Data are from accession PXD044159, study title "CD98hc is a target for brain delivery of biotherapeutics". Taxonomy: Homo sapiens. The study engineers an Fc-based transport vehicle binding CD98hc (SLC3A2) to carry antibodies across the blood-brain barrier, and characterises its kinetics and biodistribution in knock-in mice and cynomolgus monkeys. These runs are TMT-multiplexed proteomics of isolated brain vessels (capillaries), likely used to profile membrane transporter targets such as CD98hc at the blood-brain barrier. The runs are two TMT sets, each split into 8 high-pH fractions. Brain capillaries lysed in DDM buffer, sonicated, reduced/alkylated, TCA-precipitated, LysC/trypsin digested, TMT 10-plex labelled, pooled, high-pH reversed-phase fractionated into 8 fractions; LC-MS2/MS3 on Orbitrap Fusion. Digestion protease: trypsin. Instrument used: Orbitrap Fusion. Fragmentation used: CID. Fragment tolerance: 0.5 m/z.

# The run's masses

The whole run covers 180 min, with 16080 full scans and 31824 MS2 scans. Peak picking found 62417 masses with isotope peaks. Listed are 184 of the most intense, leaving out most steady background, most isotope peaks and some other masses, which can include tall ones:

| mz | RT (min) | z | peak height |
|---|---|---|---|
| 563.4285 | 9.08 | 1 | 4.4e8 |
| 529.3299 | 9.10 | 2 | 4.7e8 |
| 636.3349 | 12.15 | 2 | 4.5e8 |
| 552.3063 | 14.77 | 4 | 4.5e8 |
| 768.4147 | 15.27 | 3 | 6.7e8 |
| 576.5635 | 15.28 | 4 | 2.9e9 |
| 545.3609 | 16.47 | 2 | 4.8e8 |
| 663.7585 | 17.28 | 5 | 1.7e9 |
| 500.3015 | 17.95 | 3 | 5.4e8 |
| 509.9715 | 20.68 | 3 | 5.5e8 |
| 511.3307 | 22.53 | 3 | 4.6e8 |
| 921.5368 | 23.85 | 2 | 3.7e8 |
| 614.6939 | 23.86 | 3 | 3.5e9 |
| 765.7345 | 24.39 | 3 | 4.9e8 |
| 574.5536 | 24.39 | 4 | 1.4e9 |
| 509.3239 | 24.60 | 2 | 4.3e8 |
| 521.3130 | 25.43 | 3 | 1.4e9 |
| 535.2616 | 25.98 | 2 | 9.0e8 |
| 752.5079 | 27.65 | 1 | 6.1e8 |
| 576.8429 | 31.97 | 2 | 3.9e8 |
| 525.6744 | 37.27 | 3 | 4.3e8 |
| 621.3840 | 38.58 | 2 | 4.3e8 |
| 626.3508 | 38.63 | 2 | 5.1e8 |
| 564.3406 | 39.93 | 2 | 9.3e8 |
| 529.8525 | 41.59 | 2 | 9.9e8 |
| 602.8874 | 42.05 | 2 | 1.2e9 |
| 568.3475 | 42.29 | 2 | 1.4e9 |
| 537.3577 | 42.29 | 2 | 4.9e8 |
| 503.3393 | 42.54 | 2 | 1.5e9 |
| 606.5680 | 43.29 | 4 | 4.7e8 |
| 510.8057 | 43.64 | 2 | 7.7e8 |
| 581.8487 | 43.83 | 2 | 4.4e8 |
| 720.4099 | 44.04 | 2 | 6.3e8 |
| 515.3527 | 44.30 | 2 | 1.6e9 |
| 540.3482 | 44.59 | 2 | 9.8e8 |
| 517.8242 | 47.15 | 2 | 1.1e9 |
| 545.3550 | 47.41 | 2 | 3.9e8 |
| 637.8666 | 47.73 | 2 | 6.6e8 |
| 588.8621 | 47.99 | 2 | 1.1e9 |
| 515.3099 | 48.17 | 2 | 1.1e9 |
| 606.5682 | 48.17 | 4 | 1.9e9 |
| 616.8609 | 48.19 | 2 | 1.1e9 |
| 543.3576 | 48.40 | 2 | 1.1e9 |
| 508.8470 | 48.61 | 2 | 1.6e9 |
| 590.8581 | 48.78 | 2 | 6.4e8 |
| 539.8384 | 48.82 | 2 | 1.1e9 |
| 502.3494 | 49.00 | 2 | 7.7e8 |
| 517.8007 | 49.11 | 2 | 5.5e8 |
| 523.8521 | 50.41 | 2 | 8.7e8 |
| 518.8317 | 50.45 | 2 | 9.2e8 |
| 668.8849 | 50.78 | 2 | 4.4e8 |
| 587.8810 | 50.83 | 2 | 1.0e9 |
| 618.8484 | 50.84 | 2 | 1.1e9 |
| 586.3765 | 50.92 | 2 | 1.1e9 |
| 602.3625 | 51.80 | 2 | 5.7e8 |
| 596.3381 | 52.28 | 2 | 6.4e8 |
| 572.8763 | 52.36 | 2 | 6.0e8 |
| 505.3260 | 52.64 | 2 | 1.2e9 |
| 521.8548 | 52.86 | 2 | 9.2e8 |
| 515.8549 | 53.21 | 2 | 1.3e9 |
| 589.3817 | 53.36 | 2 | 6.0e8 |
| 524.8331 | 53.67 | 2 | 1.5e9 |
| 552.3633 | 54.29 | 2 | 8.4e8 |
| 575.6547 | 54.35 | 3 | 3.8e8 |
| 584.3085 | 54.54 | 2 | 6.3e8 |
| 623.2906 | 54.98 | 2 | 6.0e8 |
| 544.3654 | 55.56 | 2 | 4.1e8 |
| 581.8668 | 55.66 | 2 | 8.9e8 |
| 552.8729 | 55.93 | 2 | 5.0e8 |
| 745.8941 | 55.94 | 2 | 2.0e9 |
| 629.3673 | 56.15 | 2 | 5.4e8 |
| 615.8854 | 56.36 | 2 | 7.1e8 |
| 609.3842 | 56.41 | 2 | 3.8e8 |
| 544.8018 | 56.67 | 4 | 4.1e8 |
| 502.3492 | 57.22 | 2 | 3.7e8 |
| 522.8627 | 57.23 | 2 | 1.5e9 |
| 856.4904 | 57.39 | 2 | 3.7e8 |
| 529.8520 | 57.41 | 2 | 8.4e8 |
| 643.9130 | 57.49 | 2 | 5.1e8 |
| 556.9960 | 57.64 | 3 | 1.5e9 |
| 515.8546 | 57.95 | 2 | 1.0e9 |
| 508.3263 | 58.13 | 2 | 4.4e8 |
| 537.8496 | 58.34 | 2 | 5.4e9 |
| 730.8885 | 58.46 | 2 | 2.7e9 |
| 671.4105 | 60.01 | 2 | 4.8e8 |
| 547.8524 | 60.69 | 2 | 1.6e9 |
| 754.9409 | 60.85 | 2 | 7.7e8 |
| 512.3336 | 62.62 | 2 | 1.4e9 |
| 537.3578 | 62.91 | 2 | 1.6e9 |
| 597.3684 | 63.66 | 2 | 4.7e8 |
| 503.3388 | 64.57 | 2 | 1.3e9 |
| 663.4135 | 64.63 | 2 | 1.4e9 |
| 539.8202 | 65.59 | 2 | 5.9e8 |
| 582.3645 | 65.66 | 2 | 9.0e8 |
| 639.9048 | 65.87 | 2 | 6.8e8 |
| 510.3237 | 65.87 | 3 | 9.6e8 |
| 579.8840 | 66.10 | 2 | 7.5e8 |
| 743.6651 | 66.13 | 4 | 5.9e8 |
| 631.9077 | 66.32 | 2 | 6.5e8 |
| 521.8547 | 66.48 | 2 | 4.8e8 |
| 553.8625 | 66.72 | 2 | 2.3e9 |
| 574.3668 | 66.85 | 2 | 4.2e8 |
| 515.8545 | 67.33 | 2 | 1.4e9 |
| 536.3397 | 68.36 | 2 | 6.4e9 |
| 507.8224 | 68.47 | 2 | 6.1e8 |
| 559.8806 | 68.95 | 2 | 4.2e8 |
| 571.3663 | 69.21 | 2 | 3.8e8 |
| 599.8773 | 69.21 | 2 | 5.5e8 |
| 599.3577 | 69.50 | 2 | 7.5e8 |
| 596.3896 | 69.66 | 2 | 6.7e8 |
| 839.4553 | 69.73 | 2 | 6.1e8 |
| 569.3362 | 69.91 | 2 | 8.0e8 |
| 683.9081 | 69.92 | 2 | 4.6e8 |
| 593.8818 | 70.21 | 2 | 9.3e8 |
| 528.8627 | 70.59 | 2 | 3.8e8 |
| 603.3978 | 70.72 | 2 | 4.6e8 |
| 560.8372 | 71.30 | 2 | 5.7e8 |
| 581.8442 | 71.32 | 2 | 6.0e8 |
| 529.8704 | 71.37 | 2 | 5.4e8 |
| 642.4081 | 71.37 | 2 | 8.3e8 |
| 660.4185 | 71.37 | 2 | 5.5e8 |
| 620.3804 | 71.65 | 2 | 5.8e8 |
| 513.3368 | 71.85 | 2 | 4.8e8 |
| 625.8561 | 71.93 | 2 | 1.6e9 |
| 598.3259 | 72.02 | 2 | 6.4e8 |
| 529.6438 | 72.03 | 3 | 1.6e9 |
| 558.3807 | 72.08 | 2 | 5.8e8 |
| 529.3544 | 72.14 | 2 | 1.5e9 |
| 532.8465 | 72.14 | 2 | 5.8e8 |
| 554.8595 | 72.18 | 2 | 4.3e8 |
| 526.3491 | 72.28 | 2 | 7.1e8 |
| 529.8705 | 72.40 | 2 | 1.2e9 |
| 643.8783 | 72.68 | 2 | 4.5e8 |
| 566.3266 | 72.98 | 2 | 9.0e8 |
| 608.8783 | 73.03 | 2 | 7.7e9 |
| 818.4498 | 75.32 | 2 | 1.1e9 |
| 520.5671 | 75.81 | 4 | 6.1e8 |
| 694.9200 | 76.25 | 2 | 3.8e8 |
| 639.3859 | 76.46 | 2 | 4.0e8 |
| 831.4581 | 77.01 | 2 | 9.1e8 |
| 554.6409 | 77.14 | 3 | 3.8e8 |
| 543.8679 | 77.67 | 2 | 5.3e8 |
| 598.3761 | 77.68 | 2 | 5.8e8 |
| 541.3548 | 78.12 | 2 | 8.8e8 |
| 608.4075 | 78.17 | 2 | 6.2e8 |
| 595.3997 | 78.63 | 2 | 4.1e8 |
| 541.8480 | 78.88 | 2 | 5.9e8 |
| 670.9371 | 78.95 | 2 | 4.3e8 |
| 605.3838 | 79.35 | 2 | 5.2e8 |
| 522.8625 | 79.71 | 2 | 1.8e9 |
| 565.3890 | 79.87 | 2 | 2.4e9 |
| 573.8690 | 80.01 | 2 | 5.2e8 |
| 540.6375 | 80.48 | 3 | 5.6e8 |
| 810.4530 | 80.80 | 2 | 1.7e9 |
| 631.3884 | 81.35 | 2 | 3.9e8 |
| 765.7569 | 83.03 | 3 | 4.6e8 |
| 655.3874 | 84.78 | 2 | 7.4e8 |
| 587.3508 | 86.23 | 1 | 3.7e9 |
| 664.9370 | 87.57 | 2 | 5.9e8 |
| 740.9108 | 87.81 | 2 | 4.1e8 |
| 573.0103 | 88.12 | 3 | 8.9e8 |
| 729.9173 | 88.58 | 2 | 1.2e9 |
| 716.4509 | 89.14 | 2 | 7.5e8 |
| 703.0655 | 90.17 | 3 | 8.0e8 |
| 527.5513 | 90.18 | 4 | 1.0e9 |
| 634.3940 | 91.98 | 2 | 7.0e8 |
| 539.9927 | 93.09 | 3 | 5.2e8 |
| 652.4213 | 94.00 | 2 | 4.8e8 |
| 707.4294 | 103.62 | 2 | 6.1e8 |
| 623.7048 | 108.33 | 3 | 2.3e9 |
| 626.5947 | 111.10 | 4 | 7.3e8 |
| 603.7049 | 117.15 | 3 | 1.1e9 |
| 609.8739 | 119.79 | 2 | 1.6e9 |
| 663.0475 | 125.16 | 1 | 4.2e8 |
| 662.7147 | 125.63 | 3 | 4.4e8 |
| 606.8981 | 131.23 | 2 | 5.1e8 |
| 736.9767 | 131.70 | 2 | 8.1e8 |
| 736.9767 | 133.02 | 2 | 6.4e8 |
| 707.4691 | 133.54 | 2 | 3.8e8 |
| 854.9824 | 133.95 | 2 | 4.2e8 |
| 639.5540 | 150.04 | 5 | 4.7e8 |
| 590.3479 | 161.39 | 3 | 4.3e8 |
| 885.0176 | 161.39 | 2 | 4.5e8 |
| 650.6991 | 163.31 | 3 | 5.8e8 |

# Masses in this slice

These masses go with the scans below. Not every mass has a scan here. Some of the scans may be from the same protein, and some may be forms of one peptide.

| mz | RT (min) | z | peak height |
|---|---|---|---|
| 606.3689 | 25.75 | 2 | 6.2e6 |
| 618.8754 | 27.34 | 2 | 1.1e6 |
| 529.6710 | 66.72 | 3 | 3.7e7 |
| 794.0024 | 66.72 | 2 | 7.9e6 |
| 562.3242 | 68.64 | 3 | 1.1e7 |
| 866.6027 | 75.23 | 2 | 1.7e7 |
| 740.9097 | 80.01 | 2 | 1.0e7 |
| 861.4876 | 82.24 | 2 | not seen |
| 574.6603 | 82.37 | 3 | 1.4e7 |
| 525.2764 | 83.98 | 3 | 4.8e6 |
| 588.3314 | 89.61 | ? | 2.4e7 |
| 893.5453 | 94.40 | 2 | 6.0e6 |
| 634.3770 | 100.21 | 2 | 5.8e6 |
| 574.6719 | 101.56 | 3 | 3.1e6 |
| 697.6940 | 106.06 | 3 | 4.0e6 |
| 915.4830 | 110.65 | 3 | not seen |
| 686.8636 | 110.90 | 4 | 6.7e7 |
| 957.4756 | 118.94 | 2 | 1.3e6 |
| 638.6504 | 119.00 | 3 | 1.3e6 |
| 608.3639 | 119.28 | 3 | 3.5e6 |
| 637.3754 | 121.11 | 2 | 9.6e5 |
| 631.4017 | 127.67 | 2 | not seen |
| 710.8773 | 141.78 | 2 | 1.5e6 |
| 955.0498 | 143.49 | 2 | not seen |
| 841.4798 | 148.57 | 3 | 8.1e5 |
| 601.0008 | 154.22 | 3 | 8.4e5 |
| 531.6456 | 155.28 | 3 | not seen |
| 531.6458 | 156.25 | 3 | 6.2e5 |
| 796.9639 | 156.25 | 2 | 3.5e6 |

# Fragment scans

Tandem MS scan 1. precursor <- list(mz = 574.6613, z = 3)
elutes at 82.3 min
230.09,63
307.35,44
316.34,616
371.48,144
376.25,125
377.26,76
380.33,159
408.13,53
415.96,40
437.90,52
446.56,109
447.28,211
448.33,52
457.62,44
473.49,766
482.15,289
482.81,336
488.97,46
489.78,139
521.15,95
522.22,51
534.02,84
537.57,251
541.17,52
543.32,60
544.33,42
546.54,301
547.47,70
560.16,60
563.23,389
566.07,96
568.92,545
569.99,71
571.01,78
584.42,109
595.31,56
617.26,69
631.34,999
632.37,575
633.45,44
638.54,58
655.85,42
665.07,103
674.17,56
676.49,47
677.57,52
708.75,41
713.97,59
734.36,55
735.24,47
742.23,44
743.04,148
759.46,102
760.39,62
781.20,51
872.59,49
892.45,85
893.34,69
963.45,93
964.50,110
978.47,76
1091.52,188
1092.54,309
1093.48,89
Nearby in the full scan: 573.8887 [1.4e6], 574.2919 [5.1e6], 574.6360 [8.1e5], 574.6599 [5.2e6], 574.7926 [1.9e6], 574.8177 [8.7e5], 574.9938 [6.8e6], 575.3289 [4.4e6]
Peak labels: y1 (376.25), y2 (447.28), y4 (631.34), y4^2 (316.34), y5 (759.46), y5^2 (380.33), y6^2 (415.96), b4 (734.36), b6 (892.45), b6^2 (446.56), b7 (963.45), b7^2 (482.15), b8 (1091.52), b8^2 (546.54), b7-H2O^2 (473.49), b11-H2O^2 (665.07), a3 (543.32), prec-H2O^3 (568.92), y2 M+1 (448.33), y5 M+1 (760.39)
Peptide call: [+229.1629]-MPIYGTAQPSAK[+229.1629] [99%]
Protein: Paladin (PALD1, Q9ULE6)

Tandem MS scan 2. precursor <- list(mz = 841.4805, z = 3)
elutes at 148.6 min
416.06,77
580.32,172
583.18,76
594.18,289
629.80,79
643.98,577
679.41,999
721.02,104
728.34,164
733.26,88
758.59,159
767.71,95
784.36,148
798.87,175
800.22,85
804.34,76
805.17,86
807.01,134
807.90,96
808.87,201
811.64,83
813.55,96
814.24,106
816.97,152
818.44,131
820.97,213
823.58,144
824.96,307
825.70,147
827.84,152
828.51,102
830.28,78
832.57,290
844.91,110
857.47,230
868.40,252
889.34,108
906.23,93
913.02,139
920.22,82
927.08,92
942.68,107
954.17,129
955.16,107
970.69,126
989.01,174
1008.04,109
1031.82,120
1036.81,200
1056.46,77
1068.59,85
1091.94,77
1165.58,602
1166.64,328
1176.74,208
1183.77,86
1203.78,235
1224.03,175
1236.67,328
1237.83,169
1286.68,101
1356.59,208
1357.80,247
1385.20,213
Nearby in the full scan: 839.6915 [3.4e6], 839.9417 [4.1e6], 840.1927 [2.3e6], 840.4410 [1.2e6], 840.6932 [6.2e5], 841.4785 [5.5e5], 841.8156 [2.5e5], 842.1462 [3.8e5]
Peak labels: y8 (868.40), y10 (1068.59), y11 (1165.58), y11^2 (583.18), y12 (1236.67), b3^2 (416.06), b7 (1286.68), b7^2 (643.98), b8 (1357.80), b8^2 (679.41), b9^2 (728.34), b10^2 (784.36), b11^2 (827.84), b3-H2O (813.55), b5-H2O (1056.46), y11 M+1 (1166.64), y12 M+1 (1237.83)
Peptide call: [+229.1629]-K[+229.1629]DEWGLVAPISPGPLTPMR [90%]
Protein: Microtubule-associated protein 2 (MAP2, P11137)

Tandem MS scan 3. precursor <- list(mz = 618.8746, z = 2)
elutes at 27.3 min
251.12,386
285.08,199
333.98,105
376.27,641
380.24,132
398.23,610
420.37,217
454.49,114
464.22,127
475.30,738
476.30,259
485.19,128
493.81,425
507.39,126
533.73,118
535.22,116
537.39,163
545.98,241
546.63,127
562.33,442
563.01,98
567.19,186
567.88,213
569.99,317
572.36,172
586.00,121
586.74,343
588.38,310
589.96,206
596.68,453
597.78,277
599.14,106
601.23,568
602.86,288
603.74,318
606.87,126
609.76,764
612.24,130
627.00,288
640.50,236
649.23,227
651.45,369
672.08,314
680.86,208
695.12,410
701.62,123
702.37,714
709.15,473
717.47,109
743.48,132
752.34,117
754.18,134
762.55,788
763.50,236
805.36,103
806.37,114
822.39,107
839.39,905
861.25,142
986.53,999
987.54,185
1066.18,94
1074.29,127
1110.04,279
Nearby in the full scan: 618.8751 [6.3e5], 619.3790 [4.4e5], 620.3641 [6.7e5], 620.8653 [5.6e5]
Peak labels: y1 (376.27), y2 (475.30), y3 (588.38), y4 (702.37), y5 (839.39), y5^2 (420.37), y6 (986.53), y6^2 (493.81), y7^2 (562.33), b2 (251.12), b3 (398.23), b4 (535.22), b5 (649.23), b3-H2O (380.24), prec-H2O^2 (609.76), y2 M+1 (476.30), y6 M+1 (987.54)
Peptide call: LHFHNLVK[+229.1629] [99%]
Protein: Nucleolar protein 56 (NOP56, O00567)

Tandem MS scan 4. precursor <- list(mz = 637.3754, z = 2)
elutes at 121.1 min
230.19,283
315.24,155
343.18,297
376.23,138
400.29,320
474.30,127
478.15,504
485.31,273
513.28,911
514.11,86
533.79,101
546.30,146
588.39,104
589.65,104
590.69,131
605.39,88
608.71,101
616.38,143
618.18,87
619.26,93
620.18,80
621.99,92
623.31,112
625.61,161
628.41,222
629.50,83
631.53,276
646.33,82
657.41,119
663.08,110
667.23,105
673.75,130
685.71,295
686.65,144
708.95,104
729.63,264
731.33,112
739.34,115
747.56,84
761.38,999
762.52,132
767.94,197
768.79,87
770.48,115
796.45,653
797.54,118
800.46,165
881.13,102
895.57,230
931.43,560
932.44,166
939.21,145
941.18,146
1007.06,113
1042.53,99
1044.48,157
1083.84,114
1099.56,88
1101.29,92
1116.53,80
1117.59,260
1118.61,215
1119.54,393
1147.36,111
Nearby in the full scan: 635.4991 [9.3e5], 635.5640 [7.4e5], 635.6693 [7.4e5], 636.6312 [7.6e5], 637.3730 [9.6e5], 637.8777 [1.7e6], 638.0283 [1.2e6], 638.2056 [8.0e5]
Peak labels: y4 (478.15), y7 (761.38), y9 (931.43), b1 (343.18), b2 (400.29), b3 (513.28), b6 (796.45), b7 (895.57), b8 (1042.53), b9 (1099.56), y6-H2O (646.33), a1 (315.24), a3 (485.31), prec-H2O^2 (628.41), b3 M+1 (514.11), y7 M+1 (762.52), b6 M+1 (797.54), y9 M+1 (932.44)
Peptide call: [+229.1629]-LGLPGEVFGR [99%]
Protein: Zinc finger protein ZIC 2 (ZIC2, O95409)

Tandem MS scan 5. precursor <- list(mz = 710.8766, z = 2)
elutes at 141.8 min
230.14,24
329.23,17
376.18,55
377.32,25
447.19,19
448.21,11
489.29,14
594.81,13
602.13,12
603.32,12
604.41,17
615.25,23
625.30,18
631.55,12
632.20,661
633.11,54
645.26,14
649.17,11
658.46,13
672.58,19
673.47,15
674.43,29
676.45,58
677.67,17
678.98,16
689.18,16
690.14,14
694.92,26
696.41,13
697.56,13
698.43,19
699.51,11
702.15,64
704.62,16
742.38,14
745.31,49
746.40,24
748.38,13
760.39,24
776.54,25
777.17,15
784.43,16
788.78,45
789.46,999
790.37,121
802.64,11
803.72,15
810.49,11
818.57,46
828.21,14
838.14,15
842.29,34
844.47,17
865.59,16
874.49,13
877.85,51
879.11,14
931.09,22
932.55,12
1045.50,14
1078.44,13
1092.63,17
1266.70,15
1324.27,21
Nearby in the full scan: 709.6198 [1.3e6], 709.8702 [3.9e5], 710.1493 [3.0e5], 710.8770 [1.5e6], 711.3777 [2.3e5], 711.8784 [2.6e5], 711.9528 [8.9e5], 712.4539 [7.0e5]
Peak labels: y5 (632.20), y6 (745.31), b4 (676.45), b5 (789.46), y5-NH3 (615.25), y5 M+1 (633.11), y6 M+1 (746.40), b5 M+1 (790.37)
Peptide call: [+229.1629]-ISFVIPC[+57.0215]NNQ [90%]
Protein: Scrapie-responsive protein 1 (SCRG1, O75711)

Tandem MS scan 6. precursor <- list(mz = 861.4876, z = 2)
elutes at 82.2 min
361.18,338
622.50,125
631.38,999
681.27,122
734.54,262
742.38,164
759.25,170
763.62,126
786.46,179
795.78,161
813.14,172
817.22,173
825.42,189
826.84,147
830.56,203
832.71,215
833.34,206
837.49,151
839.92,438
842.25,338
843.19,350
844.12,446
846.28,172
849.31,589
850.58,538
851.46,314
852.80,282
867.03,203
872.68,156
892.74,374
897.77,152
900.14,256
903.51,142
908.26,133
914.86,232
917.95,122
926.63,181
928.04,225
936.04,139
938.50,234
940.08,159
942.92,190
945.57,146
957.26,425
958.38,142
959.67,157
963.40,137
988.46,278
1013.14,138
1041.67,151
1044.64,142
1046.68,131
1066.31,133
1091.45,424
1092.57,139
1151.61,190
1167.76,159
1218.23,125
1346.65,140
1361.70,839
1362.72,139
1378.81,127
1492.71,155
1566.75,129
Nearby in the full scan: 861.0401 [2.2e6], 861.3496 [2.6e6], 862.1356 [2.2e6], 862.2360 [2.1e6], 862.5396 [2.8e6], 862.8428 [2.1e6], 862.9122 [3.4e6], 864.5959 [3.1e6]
The same neutral mass as scan 1, at another charge and at about the same time. The peaks in common include scan 1's b4, b7, b8, y4 and y5.
Peak labels: y4 (631.38), y5 (759.25), y6 (830.56), y8 (988.46), y9 (1151.61), y11 (1361.70), b1 (361.18), b4 (734.54), b7 (963.40), b8 (1091.45), b11 (1346.65), y5-NH3 (742.38), b7-H2O (945.57), prec-H2O^2 (852.80), b8 M+1 (1092.57), y11 M+1 (1362.72)
Peptide call: [+229.1629]-MPIYGTAQPSAK[+229.1629] [99%]
Protein: Paladin (PALD1, Q9ULE6)

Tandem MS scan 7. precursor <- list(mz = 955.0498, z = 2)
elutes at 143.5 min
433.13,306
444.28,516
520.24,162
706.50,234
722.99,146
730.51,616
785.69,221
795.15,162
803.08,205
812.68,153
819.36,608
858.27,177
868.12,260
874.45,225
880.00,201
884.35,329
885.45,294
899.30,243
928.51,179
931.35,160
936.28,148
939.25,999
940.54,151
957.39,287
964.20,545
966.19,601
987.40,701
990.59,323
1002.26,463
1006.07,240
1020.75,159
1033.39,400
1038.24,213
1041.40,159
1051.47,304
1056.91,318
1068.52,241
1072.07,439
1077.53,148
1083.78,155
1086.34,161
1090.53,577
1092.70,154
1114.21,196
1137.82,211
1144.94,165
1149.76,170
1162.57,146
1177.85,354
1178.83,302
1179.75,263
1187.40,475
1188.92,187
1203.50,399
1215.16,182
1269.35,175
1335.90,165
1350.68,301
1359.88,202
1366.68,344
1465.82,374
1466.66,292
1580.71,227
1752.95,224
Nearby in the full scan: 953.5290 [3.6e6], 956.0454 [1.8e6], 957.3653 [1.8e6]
Peak labels: y2 (433.13), y3 (520.24), y5 (730.51), y6 (858.27), y8 (1090.53), y9 (1203.50), y10 (1366.68), y11 (1465.82), y12 (1580.71), b2 (444.28), b4 (706.50), b5 (819.36), b7 (1051.47), b7-H2O (1033.39), b8-NH3 (1162.57), y11 M+1 (1466.66)
Peptide call: [+229.1629]-VDVYIMTQPLSGK[+229.1629] [99%]
Protein: Membrane-associated phosphatidylinositol transfer protein 1 (PITPNM1, O00562)

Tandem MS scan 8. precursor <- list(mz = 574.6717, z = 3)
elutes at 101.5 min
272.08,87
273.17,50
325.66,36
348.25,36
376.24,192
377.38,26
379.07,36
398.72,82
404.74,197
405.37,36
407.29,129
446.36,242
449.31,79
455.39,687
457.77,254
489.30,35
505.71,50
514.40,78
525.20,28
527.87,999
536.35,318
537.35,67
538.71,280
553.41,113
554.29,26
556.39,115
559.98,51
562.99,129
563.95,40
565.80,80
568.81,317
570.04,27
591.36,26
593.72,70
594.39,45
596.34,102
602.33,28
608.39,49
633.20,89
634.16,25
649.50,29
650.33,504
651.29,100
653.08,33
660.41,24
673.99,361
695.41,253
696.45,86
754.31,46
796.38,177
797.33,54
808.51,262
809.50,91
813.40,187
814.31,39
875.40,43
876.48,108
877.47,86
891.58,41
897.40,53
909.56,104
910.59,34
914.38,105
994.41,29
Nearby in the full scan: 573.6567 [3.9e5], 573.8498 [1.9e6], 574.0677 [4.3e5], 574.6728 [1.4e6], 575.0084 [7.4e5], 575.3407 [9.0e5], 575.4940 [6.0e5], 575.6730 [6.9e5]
Peak labels: y1 (376.24), y2 (536.35), y3 (650.33), y3^2 (325.66), y4 (813.40), y4^2 (407.29), y5 (914.38), y5^2 (457.77), y6^2 (514.40), b4 (596.34), b5 (695.41), b5^2 (348.25), b6 (808.51), b6^2 (404.74), b7 (909.56), b7^2 (455.39), b10^2 (673.99), y3-NH3 (633.20), y4-NH3 (796.38), y5-NH3 (897.40), b7-H2O (891.58), b7-H2O^2 (446.36), b8-H2O^2 (527.87), prec-H2O^3 (568.81), y1 M+1 (377.38), y2 M+1 (537.35), y3-NH3 M+1 (634.16), y3 M+1 (651.29), b5 M+1 (696.45), y4-NH3 M+1 (797.33), b6 M+1 (809.50), y4 M+1 (814.31), b7 M+1 (910.59)
Peptide call: [+229.1629]-VAPVVITYNC[+57.0215]K[+229.1629] [99%]
Protein: Paladin (PALD1, Q9ULE6)

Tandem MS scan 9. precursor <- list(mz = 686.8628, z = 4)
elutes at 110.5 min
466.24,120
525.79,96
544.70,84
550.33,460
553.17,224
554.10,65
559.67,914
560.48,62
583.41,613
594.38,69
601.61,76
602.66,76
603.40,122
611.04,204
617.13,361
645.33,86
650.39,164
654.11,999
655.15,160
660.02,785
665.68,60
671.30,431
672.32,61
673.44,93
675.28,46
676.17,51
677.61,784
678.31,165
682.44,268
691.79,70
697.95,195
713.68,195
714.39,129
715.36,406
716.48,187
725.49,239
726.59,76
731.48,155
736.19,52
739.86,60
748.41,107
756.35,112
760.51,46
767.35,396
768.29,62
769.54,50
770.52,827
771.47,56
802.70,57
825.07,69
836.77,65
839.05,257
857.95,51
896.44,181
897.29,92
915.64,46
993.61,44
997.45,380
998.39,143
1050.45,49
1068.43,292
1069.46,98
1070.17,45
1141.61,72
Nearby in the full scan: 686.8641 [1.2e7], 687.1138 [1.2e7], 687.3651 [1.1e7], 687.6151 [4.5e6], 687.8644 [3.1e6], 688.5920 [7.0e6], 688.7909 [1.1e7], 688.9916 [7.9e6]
Peak labels: y4 (466.24), y5 (553.17), y7 (767.35), y8 (896.44), y9 (997.45), y10 (1068.43), y11^2 (603.40), y12^2 (660.02), y18^3 (677.61), b5 (715.36), b11^2 (714.39), b12^2 (770.52), b13^2 (839.05), b13^3 (559.67), b14^3 (583.41), b15^3 (617.13), b17^3 (697.95), b18^3 (731.48), y10-H2O (1050.45), prec-H2O^4 (682.44), y5 M+1 (554.10), b5 M+1 (716.48), y7 M+1 (768.29), y8 M+1 (897.29), y9 M+1 (998.39), y10 M+1 (1069.46)
Peptide call: [+229.1629]-GSILDAMRPQQLHATEITSSGFR [99%]
Protein: von Willebrand factor A domain-containing protein 1 (VWA1, Q6PCB0)

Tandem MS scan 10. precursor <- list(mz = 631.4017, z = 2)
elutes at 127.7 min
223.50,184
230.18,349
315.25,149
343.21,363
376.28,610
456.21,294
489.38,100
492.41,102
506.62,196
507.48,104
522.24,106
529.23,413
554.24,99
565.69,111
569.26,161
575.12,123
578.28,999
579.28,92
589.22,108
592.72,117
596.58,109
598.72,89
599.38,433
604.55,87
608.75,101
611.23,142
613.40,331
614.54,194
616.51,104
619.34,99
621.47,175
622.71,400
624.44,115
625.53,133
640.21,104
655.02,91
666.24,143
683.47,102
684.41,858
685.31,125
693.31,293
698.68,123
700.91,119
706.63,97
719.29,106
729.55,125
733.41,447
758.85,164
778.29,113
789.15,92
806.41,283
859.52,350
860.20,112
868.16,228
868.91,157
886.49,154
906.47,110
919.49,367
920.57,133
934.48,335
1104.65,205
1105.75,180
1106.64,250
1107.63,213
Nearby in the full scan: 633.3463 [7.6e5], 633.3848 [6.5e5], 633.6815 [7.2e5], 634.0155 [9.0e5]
Peak labels: y1 (376.28), y3 (578.28), y4 (693.31), y5 (806.41), y6 (919.49), b1 (343.21), b2 (456.21), b3 (569.26), b4 (684.41), b6 (886.49), a1 (315.25), prec-H2O^2 (622.71), y3 M+1 (579.28), b4 M+1 (685.31), y6 M+1 (920.57)
Peptide call: [+229.1629]-LLLDAMK[+229.1629] [99%]
Protein: Mitochondrial inner membrane protease ATP23 homolog (ATP23, Q9Y6H3)

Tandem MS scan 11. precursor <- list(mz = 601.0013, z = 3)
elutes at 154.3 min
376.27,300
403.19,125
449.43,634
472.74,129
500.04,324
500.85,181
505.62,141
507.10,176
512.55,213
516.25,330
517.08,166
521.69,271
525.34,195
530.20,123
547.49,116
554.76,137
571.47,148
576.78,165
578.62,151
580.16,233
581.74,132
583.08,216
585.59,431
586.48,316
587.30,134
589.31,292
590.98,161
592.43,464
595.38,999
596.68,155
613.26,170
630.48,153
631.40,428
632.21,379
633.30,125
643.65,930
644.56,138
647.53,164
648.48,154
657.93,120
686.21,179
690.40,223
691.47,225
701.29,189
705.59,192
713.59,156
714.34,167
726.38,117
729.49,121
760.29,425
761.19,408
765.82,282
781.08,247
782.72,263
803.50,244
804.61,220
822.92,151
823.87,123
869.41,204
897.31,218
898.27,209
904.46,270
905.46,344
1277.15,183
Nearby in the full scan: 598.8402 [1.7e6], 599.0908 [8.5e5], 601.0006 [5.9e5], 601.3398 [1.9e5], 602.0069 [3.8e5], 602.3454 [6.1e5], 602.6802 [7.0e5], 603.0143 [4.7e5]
Peak labels: y3 (403.19), y4 (516.25), y5 (631.40), y6 (760.29), y7 (897.31), y7^2 (449.43), y8^2 (500.04), b4 (690.40), b5 (803.50), b6 (904.46), b8^2 (585.59), b9^2 (643.65), y5-H2O (613.26), b3-H2O (525.34), b8-H2O^2 (576.78)
Peptide call: [+229.1629]-LISFLTHEDIMPR [99%]
Protein: Sterile alpha motif domain-containing protein 9 (SAMD9, Q5K651)

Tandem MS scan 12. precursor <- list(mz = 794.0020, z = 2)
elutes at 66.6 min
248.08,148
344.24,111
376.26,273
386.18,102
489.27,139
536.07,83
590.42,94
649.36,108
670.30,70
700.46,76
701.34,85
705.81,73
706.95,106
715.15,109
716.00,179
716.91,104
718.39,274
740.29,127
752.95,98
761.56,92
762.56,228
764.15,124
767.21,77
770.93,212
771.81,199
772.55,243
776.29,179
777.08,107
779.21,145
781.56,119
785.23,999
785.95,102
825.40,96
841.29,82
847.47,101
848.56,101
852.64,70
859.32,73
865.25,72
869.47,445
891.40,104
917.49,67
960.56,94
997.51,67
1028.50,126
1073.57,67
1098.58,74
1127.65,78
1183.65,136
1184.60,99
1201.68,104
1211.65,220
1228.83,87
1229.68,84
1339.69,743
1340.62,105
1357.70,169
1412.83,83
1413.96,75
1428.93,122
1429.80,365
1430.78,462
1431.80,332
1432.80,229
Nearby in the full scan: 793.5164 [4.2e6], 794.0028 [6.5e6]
Peak labels: y1 (376.26), y2 (489.27), y3 (590.42), y4 (718.39), y5 (847.47), y6 (960.56), y7 (1073.57), y8 (1201.68), b1 (386.18), b4 (740.29), b5 (869.47), b6 (997.51), b7 (1098.58), b8 (1211.65), y4-H2O (700.46), y4-NH3 (701.34), b5-NH3 (852.64), y8-H2O or a8 (1183.65), prec-H2O^2 (785.23)
Peptide call: [+229.1629]-RQLLEQTLK[+229.1629] [99%]
Protein: Cingulin-like protein 1 (CGNL1, Q0VF96)

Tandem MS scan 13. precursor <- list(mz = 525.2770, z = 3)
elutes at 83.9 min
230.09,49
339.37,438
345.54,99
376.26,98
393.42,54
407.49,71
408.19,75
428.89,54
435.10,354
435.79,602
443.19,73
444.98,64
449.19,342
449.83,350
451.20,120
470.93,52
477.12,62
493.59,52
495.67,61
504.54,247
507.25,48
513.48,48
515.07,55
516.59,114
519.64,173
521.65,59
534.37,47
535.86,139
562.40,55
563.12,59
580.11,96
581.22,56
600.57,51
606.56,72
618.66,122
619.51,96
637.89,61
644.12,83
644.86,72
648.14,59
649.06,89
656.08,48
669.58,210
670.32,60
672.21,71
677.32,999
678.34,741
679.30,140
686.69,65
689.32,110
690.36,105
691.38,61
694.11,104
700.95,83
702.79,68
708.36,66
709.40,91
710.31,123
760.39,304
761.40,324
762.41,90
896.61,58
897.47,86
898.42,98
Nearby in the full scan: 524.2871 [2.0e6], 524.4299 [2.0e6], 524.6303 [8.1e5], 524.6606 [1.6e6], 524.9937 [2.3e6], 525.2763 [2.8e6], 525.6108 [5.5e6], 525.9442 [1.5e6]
Peak labels: y3 (451.20), y5 (677.32), y5^2 (339.37), y7^2 (443.19), b3 (689.32), b4 (760.39), b5 (897.47), b5^2 (449.19), b8^2 (618.66), y9^2 or y4 (580.11), prec-H2O^3 (519.64)
Peptide call: [+229.1629]-WLC[+57.0215]AHPELYR [99%]
Protein: Paladin (PALD1, Q9ULE6)

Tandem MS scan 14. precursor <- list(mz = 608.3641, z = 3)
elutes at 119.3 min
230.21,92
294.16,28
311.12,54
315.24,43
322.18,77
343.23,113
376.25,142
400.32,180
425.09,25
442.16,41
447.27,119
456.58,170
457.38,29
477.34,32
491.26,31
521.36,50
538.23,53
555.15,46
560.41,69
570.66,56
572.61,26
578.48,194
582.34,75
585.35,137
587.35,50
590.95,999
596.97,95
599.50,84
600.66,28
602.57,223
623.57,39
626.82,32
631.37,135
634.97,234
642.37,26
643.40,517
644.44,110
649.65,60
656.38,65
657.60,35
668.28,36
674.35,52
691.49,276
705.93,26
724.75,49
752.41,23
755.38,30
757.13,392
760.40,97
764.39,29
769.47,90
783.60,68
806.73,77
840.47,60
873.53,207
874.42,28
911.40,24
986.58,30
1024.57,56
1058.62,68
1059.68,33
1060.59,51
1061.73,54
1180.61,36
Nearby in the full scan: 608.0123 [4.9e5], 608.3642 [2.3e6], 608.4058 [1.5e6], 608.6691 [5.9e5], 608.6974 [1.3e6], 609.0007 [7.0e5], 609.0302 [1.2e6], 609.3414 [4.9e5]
Peak labels: y1 (376.25), y4 (643.40), y5^2 (400.32), y7^2 (521.36), y8^2 (578.48), y9^2 (634.97), y10^2 (691.49), y11^2 (757.13), y12^2 (806.73), b3 (311.12), b4 (442.16), b5 (555.15), b6 (668.28), b8 (911.40), b8^2 (456.58), b9 (1024.57), b10 (1180.61), b10^2 (590.95), b3-NH3 (294.16), b7-H2O (764.39), b8-H2O^2 (447.27), prec-H2O^3 (602.57), y4 M+1 (644.44)
Peptide call: NPVMILNELRPGLK[+229.1629] [99%]
Protein: Double-stranded RNA-specific editase 1 (ADARB1, P78563)

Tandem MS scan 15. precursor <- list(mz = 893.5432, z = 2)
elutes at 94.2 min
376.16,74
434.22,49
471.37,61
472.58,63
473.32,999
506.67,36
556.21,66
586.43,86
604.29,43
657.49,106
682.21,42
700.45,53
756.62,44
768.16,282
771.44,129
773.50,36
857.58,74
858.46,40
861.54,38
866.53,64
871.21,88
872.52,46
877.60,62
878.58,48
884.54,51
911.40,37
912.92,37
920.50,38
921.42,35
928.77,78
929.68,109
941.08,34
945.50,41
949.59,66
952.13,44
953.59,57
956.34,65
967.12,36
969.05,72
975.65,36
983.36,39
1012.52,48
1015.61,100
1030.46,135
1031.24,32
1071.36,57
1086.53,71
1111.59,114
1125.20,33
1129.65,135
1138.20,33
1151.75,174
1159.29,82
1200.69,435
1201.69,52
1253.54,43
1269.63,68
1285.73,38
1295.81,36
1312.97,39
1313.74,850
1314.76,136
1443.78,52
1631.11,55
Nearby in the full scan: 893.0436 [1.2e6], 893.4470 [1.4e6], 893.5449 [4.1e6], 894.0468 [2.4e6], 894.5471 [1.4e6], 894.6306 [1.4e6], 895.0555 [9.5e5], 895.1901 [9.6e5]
Peak labels: y1 (376.16), y2 (473.32), y3 (586.43), y4 (657.49), y5 (756.62), y6 (857.58), y8 (1015.61), y12 (1443.78), b2 (471.37), b4 (700.45), b5 (771.44), b6 (858.46), b7 (929.68), b8 (1030.46), b9 (1129.65), b10 (1200.69), b11 (1313.74), b8-H2O (1012.52), b9-H2O (1111.59), b11-H2O (1295.81), a11 (1285.73), prec-H2O^2 (884.54), b10 M+1 (1201.69), b11 M+1 (1314.76)
Peptide call: [+229.1629]-LQTQASATVAIPK[+229.1629] [99%]
Protein: Vigilin (HDLBP, Q00341)

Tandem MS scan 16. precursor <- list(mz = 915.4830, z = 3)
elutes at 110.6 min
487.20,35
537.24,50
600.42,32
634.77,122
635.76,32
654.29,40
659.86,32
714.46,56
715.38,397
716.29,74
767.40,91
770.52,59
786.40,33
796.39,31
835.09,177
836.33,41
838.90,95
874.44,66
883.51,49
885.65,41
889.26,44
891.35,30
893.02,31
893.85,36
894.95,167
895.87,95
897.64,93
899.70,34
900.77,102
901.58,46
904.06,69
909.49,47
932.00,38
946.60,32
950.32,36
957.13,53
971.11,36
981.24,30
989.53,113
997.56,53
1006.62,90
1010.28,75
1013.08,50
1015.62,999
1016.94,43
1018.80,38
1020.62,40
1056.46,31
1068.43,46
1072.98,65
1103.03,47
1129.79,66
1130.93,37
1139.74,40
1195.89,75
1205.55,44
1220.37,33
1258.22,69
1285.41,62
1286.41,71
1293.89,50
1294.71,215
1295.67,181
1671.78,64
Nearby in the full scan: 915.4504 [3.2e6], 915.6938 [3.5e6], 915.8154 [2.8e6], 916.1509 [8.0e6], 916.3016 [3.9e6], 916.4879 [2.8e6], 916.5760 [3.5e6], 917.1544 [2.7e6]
The same neutral mass as scan 9, at another charge and at about the same time. Recurring here: scan 9's b5, b12^2, b13^2, y7, y9, y10 and y12^2.
Peak labels: y6 (654.29), y7 (767.40), y9 (997.56), y10 (1068.43), y11 (1205.55), y12^2 (659.86), y15 (1671.78), y18^2 (1015.62), y19^2 (1072.98), y20^2 (1129.79), b3 (487.20), b4 (600.42), b5 (715.38), b6 (786.40), b12^2 (770.52), b13^2 (838.90), b14^2 (874.44), b16^2 (989.53), y18-H2O^2 (1006.62), b5 M+1 (716.29)
Peptide call: [+229.1629]-GSILDAMRPQQLHATEITSSGFR [99%]
Protein: von Willebrand factor A domain-containing protein 1 (VWA1, Q6PCB0)

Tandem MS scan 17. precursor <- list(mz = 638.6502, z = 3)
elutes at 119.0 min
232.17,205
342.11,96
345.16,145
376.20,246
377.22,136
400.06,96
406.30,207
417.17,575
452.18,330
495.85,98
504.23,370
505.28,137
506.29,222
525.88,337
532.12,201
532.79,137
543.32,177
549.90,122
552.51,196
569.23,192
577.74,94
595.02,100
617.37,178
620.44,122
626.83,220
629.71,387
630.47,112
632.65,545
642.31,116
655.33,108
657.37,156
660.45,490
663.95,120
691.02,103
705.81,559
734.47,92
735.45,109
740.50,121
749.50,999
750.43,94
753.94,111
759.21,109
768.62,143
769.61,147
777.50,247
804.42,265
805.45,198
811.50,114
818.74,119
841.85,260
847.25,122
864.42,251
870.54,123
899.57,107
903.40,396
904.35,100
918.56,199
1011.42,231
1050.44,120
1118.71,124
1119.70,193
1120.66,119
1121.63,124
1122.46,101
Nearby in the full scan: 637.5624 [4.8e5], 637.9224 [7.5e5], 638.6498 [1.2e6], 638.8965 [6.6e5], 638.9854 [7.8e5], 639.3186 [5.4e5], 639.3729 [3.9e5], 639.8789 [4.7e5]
Peak labels: y2 (232.17), y4 (417.17), y5 (504.23), y6 (617.37), y7 (777.50), y8 (864.42), y9 (1011.42), y9^2 (506.29), y11^2 (629.71), b1 (345.16), b5 (657.37), b6 (804.42), b7 (903.40), b8^2 (525.88), b9^2 (569.23), b11^2 (705.81), b12^2 (749.50), b14^2 (841.85), b15^2 (870.54), b12-H2O^2 (740.50), prec-H2O^3 (632.65), y5 M+1 (505.28), b7 M+1 (904.35)
Peptide call: [+229.1629]-DPGTGFVFSC[+57.0215]LSGQGR [99%]
Protein: Paladin (PALD1, Q9ULE6)

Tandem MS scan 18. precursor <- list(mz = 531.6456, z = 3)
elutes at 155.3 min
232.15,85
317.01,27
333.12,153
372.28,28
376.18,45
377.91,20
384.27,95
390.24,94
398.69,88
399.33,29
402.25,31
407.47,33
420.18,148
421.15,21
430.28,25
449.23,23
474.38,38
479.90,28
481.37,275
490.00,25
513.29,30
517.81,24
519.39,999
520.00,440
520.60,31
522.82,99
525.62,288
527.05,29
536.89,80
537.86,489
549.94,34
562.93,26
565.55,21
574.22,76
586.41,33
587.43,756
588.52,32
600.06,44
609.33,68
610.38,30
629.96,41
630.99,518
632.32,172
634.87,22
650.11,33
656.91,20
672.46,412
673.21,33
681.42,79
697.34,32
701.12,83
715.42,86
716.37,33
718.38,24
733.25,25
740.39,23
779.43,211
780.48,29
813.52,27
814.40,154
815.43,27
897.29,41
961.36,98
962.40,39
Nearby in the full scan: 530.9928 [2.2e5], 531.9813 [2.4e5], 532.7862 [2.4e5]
Peak labels: y2 (232.15), y3 (333.12), y4 (420.18), y5 (519.39), y6 (632.32), y7 (779.43), y7^2 (390.24), b5 (715.42), b6 (814.40), b8^2 (537.86), b9^2 (587.43), b10^2 (630.99), b11^2 (681.42), b5-H2O (697.34), b6-H2O^2 (398.69), b11-H2O^2 (672.46), b12-H2O^2 (701.12), a2 (430.28), b7^2 or y9-H2O^2 (481.37), prec-H2O^3 (525.62), y4 M+1 (421.15), b5 M+1 (716.37), y7 M+1 (780.48), b6 M+1 (815.43)
Peptide call: [+229.1629]-DLGVTVFIVSTGR [99%]
Protein: von Willebrand factor A domain-containing protein 1 (VWA1, Q6PCB0)

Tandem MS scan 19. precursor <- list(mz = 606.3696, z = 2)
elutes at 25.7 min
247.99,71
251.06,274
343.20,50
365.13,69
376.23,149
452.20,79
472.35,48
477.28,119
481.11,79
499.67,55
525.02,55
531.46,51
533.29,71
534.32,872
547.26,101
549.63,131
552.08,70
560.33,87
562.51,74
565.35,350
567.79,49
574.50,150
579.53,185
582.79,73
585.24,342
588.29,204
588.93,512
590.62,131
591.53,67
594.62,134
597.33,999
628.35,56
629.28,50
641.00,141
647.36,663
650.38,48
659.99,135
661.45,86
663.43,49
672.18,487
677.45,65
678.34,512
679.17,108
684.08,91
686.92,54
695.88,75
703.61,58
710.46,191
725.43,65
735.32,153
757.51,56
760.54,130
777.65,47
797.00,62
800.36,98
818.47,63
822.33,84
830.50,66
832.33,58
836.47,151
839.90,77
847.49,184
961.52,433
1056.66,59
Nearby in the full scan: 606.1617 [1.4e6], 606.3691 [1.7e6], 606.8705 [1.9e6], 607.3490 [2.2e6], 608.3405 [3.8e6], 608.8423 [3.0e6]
Peak labels: y1 (376.23), y2 (477.28), y3 (534.32), y4 (647.36), y5 (760.54), y6 (847.49), y7 (961.52), b2 (251.06), b3 (365.13), b4 (452.20), b5 (565.35), b6 (678.34), b7 (735.32), b8 (836.47), y6-NH3 (830.50), b5-H2O (547.26), b8-H2O (818.47), a6 (650.38), prec-H2O^2 (597.33), b6 M+1 (679.17)
Peptide call: LHNSLIGTK[+229.1629] [99%]
Protein: Vigilin (HDLBP, Q00341)

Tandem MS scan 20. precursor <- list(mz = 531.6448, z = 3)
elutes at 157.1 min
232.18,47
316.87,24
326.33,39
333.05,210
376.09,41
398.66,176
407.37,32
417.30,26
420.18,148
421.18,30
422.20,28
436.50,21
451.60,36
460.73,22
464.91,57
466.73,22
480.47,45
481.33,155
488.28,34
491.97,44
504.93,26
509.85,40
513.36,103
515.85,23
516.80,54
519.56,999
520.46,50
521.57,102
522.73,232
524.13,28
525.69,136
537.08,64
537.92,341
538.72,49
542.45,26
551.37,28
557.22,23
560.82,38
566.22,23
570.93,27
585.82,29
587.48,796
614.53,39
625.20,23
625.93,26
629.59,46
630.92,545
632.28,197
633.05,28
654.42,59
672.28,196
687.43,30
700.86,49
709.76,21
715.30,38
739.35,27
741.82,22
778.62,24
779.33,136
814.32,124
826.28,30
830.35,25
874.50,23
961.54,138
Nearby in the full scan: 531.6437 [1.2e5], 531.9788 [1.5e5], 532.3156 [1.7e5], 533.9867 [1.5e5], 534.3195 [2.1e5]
Same precursor as scan 18, but 2 min later. Shared peaks include that scan's b9^2, b10^2, y2, y3, y4, y5, y6 and y7.
Peak labels: y2 (232.18), y3 (333.05), y4 (420.18), y5 (519.56), y6 (632.28), y7 (779.33), b5 (715.30), b6 (814.32), b7 (961.54), b8^2 (537.92), b9^2 (587.48), b10^2 (630.92), b6-H2O^2 (398.66), b11-H2O^2 (672.28), b7^2 or y9-H2O^2 (481.33), prec-H2O^3 (525.69), y4 M+1 (421.18), y5 M+1 (520.46)
Peptide call: [+229.1629]-DLGVTVFIVSTGR [99%]
Protein: von Willebrand factor A domain-containing protein 1 (VWA1, Q6PCB0)

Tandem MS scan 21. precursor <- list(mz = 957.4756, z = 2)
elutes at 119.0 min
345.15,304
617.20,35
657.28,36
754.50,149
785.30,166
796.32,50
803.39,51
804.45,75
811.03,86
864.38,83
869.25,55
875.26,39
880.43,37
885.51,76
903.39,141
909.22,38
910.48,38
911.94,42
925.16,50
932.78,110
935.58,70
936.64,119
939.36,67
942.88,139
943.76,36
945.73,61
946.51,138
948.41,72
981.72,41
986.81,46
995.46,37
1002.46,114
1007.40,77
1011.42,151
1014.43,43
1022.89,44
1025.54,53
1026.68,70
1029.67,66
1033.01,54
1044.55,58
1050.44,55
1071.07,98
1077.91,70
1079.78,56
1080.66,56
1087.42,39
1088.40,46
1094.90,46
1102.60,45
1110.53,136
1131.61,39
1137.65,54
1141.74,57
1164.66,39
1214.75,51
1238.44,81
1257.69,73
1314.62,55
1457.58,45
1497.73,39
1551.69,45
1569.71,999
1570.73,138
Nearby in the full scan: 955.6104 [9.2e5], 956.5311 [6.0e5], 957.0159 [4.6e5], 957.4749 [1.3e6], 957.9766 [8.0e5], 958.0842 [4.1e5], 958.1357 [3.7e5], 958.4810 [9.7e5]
Same neutral mass as scan 17, in a different charge state and at about the same time. Recurring here: that scan's b1, b5, b6, b7, y6, y8 and y9.
Peak labels: y6 (617.20), y8 (864.38), y9 (1011.42), y10 (1110.53), y11 (1257.69), y12 (1314.62), y15 (1569.71), y15^2 (785.30), b1 (345.15), b5 (657.28), b6 (804.45), b7 (903.39), b8 (1050.44), b9 (1137.65), b12 (1497.73), y15-H2O (1551.69), b7-H2O (885.51), prec-H2O^2 (948.41), y15 M+1 (1570.73)
Peptide call: [+229.1629]-DPGTGFVFSC[+57.0215]LSGQGR [99%]
Protein: Paladin (PALD1, Q9ULE6)

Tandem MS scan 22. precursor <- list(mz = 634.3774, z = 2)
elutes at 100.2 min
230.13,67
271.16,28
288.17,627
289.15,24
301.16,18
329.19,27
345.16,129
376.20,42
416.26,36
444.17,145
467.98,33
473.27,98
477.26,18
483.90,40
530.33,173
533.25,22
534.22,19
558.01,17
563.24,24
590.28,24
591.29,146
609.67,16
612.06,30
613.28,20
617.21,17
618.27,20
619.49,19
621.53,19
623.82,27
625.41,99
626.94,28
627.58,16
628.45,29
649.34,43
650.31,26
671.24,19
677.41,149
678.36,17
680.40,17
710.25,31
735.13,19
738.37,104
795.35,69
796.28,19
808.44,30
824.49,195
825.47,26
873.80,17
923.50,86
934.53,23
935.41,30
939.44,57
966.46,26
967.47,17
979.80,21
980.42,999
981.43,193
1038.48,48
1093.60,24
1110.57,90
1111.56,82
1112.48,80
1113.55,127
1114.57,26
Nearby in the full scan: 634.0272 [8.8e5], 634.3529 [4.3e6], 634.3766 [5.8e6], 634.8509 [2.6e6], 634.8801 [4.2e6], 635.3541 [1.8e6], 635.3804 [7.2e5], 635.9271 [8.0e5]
Peak labels: y1 (376.20), y2 (473.27), y3 (530.33), y4 (677.41), y5 (824.49), y6 (923.50), b1 (345.16), b2 (444.17), b3 (591.29), b4 (738.37), b5 (795.35), a2 (416.26), a3 (563.24), prec-H2O^2 (625.41), y4 M+1 (678.36), b5 M+1 (796.28), y5 M+1 (825.47)
Peptide call: [+229.1629]-DVFFGPK[+229.1629] [99%]
Protein: Scrapie-responsive protein 1 (SCRG1, O75711)

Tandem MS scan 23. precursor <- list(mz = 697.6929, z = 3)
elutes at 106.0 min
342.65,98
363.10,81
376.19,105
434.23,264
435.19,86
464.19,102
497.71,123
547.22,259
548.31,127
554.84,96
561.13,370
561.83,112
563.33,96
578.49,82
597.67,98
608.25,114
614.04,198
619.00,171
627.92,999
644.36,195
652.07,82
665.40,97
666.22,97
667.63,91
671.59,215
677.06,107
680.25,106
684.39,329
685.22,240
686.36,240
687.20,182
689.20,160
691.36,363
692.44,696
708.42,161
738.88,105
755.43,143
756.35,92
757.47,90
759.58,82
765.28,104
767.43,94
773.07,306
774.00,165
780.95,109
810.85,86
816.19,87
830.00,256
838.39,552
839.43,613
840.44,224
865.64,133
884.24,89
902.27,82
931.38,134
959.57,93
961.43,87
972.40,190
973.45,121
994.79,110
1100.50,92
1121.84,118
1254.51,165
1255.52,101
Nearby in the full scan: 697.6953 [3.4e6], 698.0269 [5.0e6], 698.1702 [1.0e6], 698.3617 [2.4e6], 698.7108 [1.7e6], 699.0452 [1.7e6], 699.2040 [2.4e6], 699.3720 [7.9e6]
Peak labels: y3 (363.10), y4 (434.23), y5 (547.22), y6 (684.39), y7 (755.43), b2 (464.19), b3 (563.33), b4 (691.36), b5 (838.39), b8^2 (561.13), b12^2 (773.07), y4 M+1 (435.19), y5 M+1 (548.31)
Peptide call: [+229.1629]-SFVQFPNASEAHLAMGR [99%]
Protein: Double-stranded RNA-specific editase 1 (ADARB1, P78563)

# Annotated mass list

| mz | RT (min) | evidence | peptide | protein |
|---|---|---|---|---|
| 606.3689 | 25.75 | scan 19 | LHNSLIGTK[+229.1629] | HDLBP |
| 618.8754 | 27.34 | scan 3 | LHFHNLVK[+229.1629] | NOP56 |
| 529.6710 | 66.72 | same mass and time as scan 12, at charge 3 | [+229.1629]-RQLLEQTLK[+229.1629] | CGNL1 |
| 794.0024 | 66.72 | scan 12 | [+229.1629]-RQLLEQTLK[+229.1629] | CGNL1 |
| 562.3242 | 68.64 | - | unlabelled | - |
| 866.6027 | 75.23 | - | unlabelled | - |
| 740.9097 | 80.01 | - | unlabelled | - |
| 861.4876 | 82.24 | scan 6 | [+229.1629]-MPIYGTAQPSAK[+229.1629] | PALD1 |
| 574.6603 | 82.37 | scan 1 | [+229.1629]-MPIYGTAQPSAK[+229.1629] | PALD1 |
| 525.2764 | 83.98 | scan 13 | [+229.1629]-WLC[+57.0215]AHPELYR | PALD1 |
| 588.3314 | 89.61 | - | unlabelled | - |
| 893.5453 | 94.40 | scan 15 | [+229.1629]-LQTQASATVAIPK[+229.1629] | HDLBP |
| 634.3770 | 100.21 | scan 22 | [+229.1629]-DVFFGPK[+229.1629] | SCRG1 |
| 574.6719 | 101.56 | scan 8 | [+229.1629]-VAPVVITYNC[+57.0215]K[+229.1629] | PALD1 |
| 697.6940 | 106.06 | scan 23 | [+229.1629]-SFVQFPNASEAHLAMGR | ADARB1 |
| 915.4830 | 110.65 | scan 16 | [+229.1629]-GSILDAMRPQQLHATEITSSGFR | VWA1 |
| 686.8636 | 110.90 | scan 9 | [+229.1629]-GSILDAMRPQQLHATEITSSGFR | VWA1 |
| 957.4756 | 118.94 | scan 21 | [+229.1629]-DPGTGFVFSC[+57.0215]LSGQGR | PALD1 |
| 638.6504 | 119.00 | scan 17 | [+229.1629]-DPGTGFVFSC[+57.0215]LSGQGR | PALD1 |
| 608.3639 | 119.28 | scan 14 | NPVMILNELRPGLK[+229.1629] | ADARB1 |
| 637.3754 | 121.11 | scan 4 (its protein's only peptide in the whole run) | [+229.1629]-LGLPGEVFGR | ZIC2 (rests on one peptide) |
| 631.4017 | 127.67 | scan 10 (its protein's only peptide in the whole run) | [+229.1629]-LLLDAMK[+229.1629] | ATP23 (rests on one peptide) |
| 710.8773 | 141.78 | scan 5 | [+229.1629]-ISFVIPC[+57.0215]NNQ | SCRG1 |
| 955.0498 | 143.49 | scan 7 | [+229.1629]-VDVYIMTQPLSGK[+229.1629] | PITPNM1 |
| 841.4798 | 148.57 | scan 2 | [+229.1629]-K[+229.1629]DEWGLVAPISPGPLTPMR | MAP2 |
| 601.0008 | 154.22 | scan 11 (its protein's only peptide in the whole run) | [+229.1629]-LISFLTHEDIMPR | SAMD9 (rests on one peptide) |
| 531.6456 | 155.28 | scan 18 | [+229.1629]-DLGVTVFIVSTGR | VWA1 |
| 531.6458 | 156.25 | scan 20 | [+229.1629]-DLGVTVFIVSTGR | VWA1 |
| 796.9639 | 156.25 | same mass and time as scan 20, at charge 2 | [+229.1629]-DLGVTVFIVSTGR | VWA1 |

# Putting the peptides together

- Scans 1, 6, 8, 13, 17 and 21: 4 peptides of Paladin (PALD1, Q9ULE6). These scans cover residues 56-66, 453-462, 512-523 and 652-667 of its 856 residues.
- Scans 5 and 22: 2 peptides of Scrapie-responsive protein 1 (SCRG1, O75711). These scans cover residues 82-98 of its 98 residues.
- Scans 9, 16, 18 and 20: 2 peptides of von Willebrand factor A domain-containing protein 1 (VWA1, Q6PCB0). These scans cover residues 160-172 and 207-229 of its 445 residues.
- Scans 14 and 23: 2 peptides of Double-stranded RNA-specific editase 1 (ADARB1, P78563). These scans cover residues 141-157 and 235-248 of its 741 residues.
- Scans 15 and 19: 2 peptides of Vigilin (HDLBP, Q00341). These scans cover residues 147-159 and 664-672 of its 1268 residues.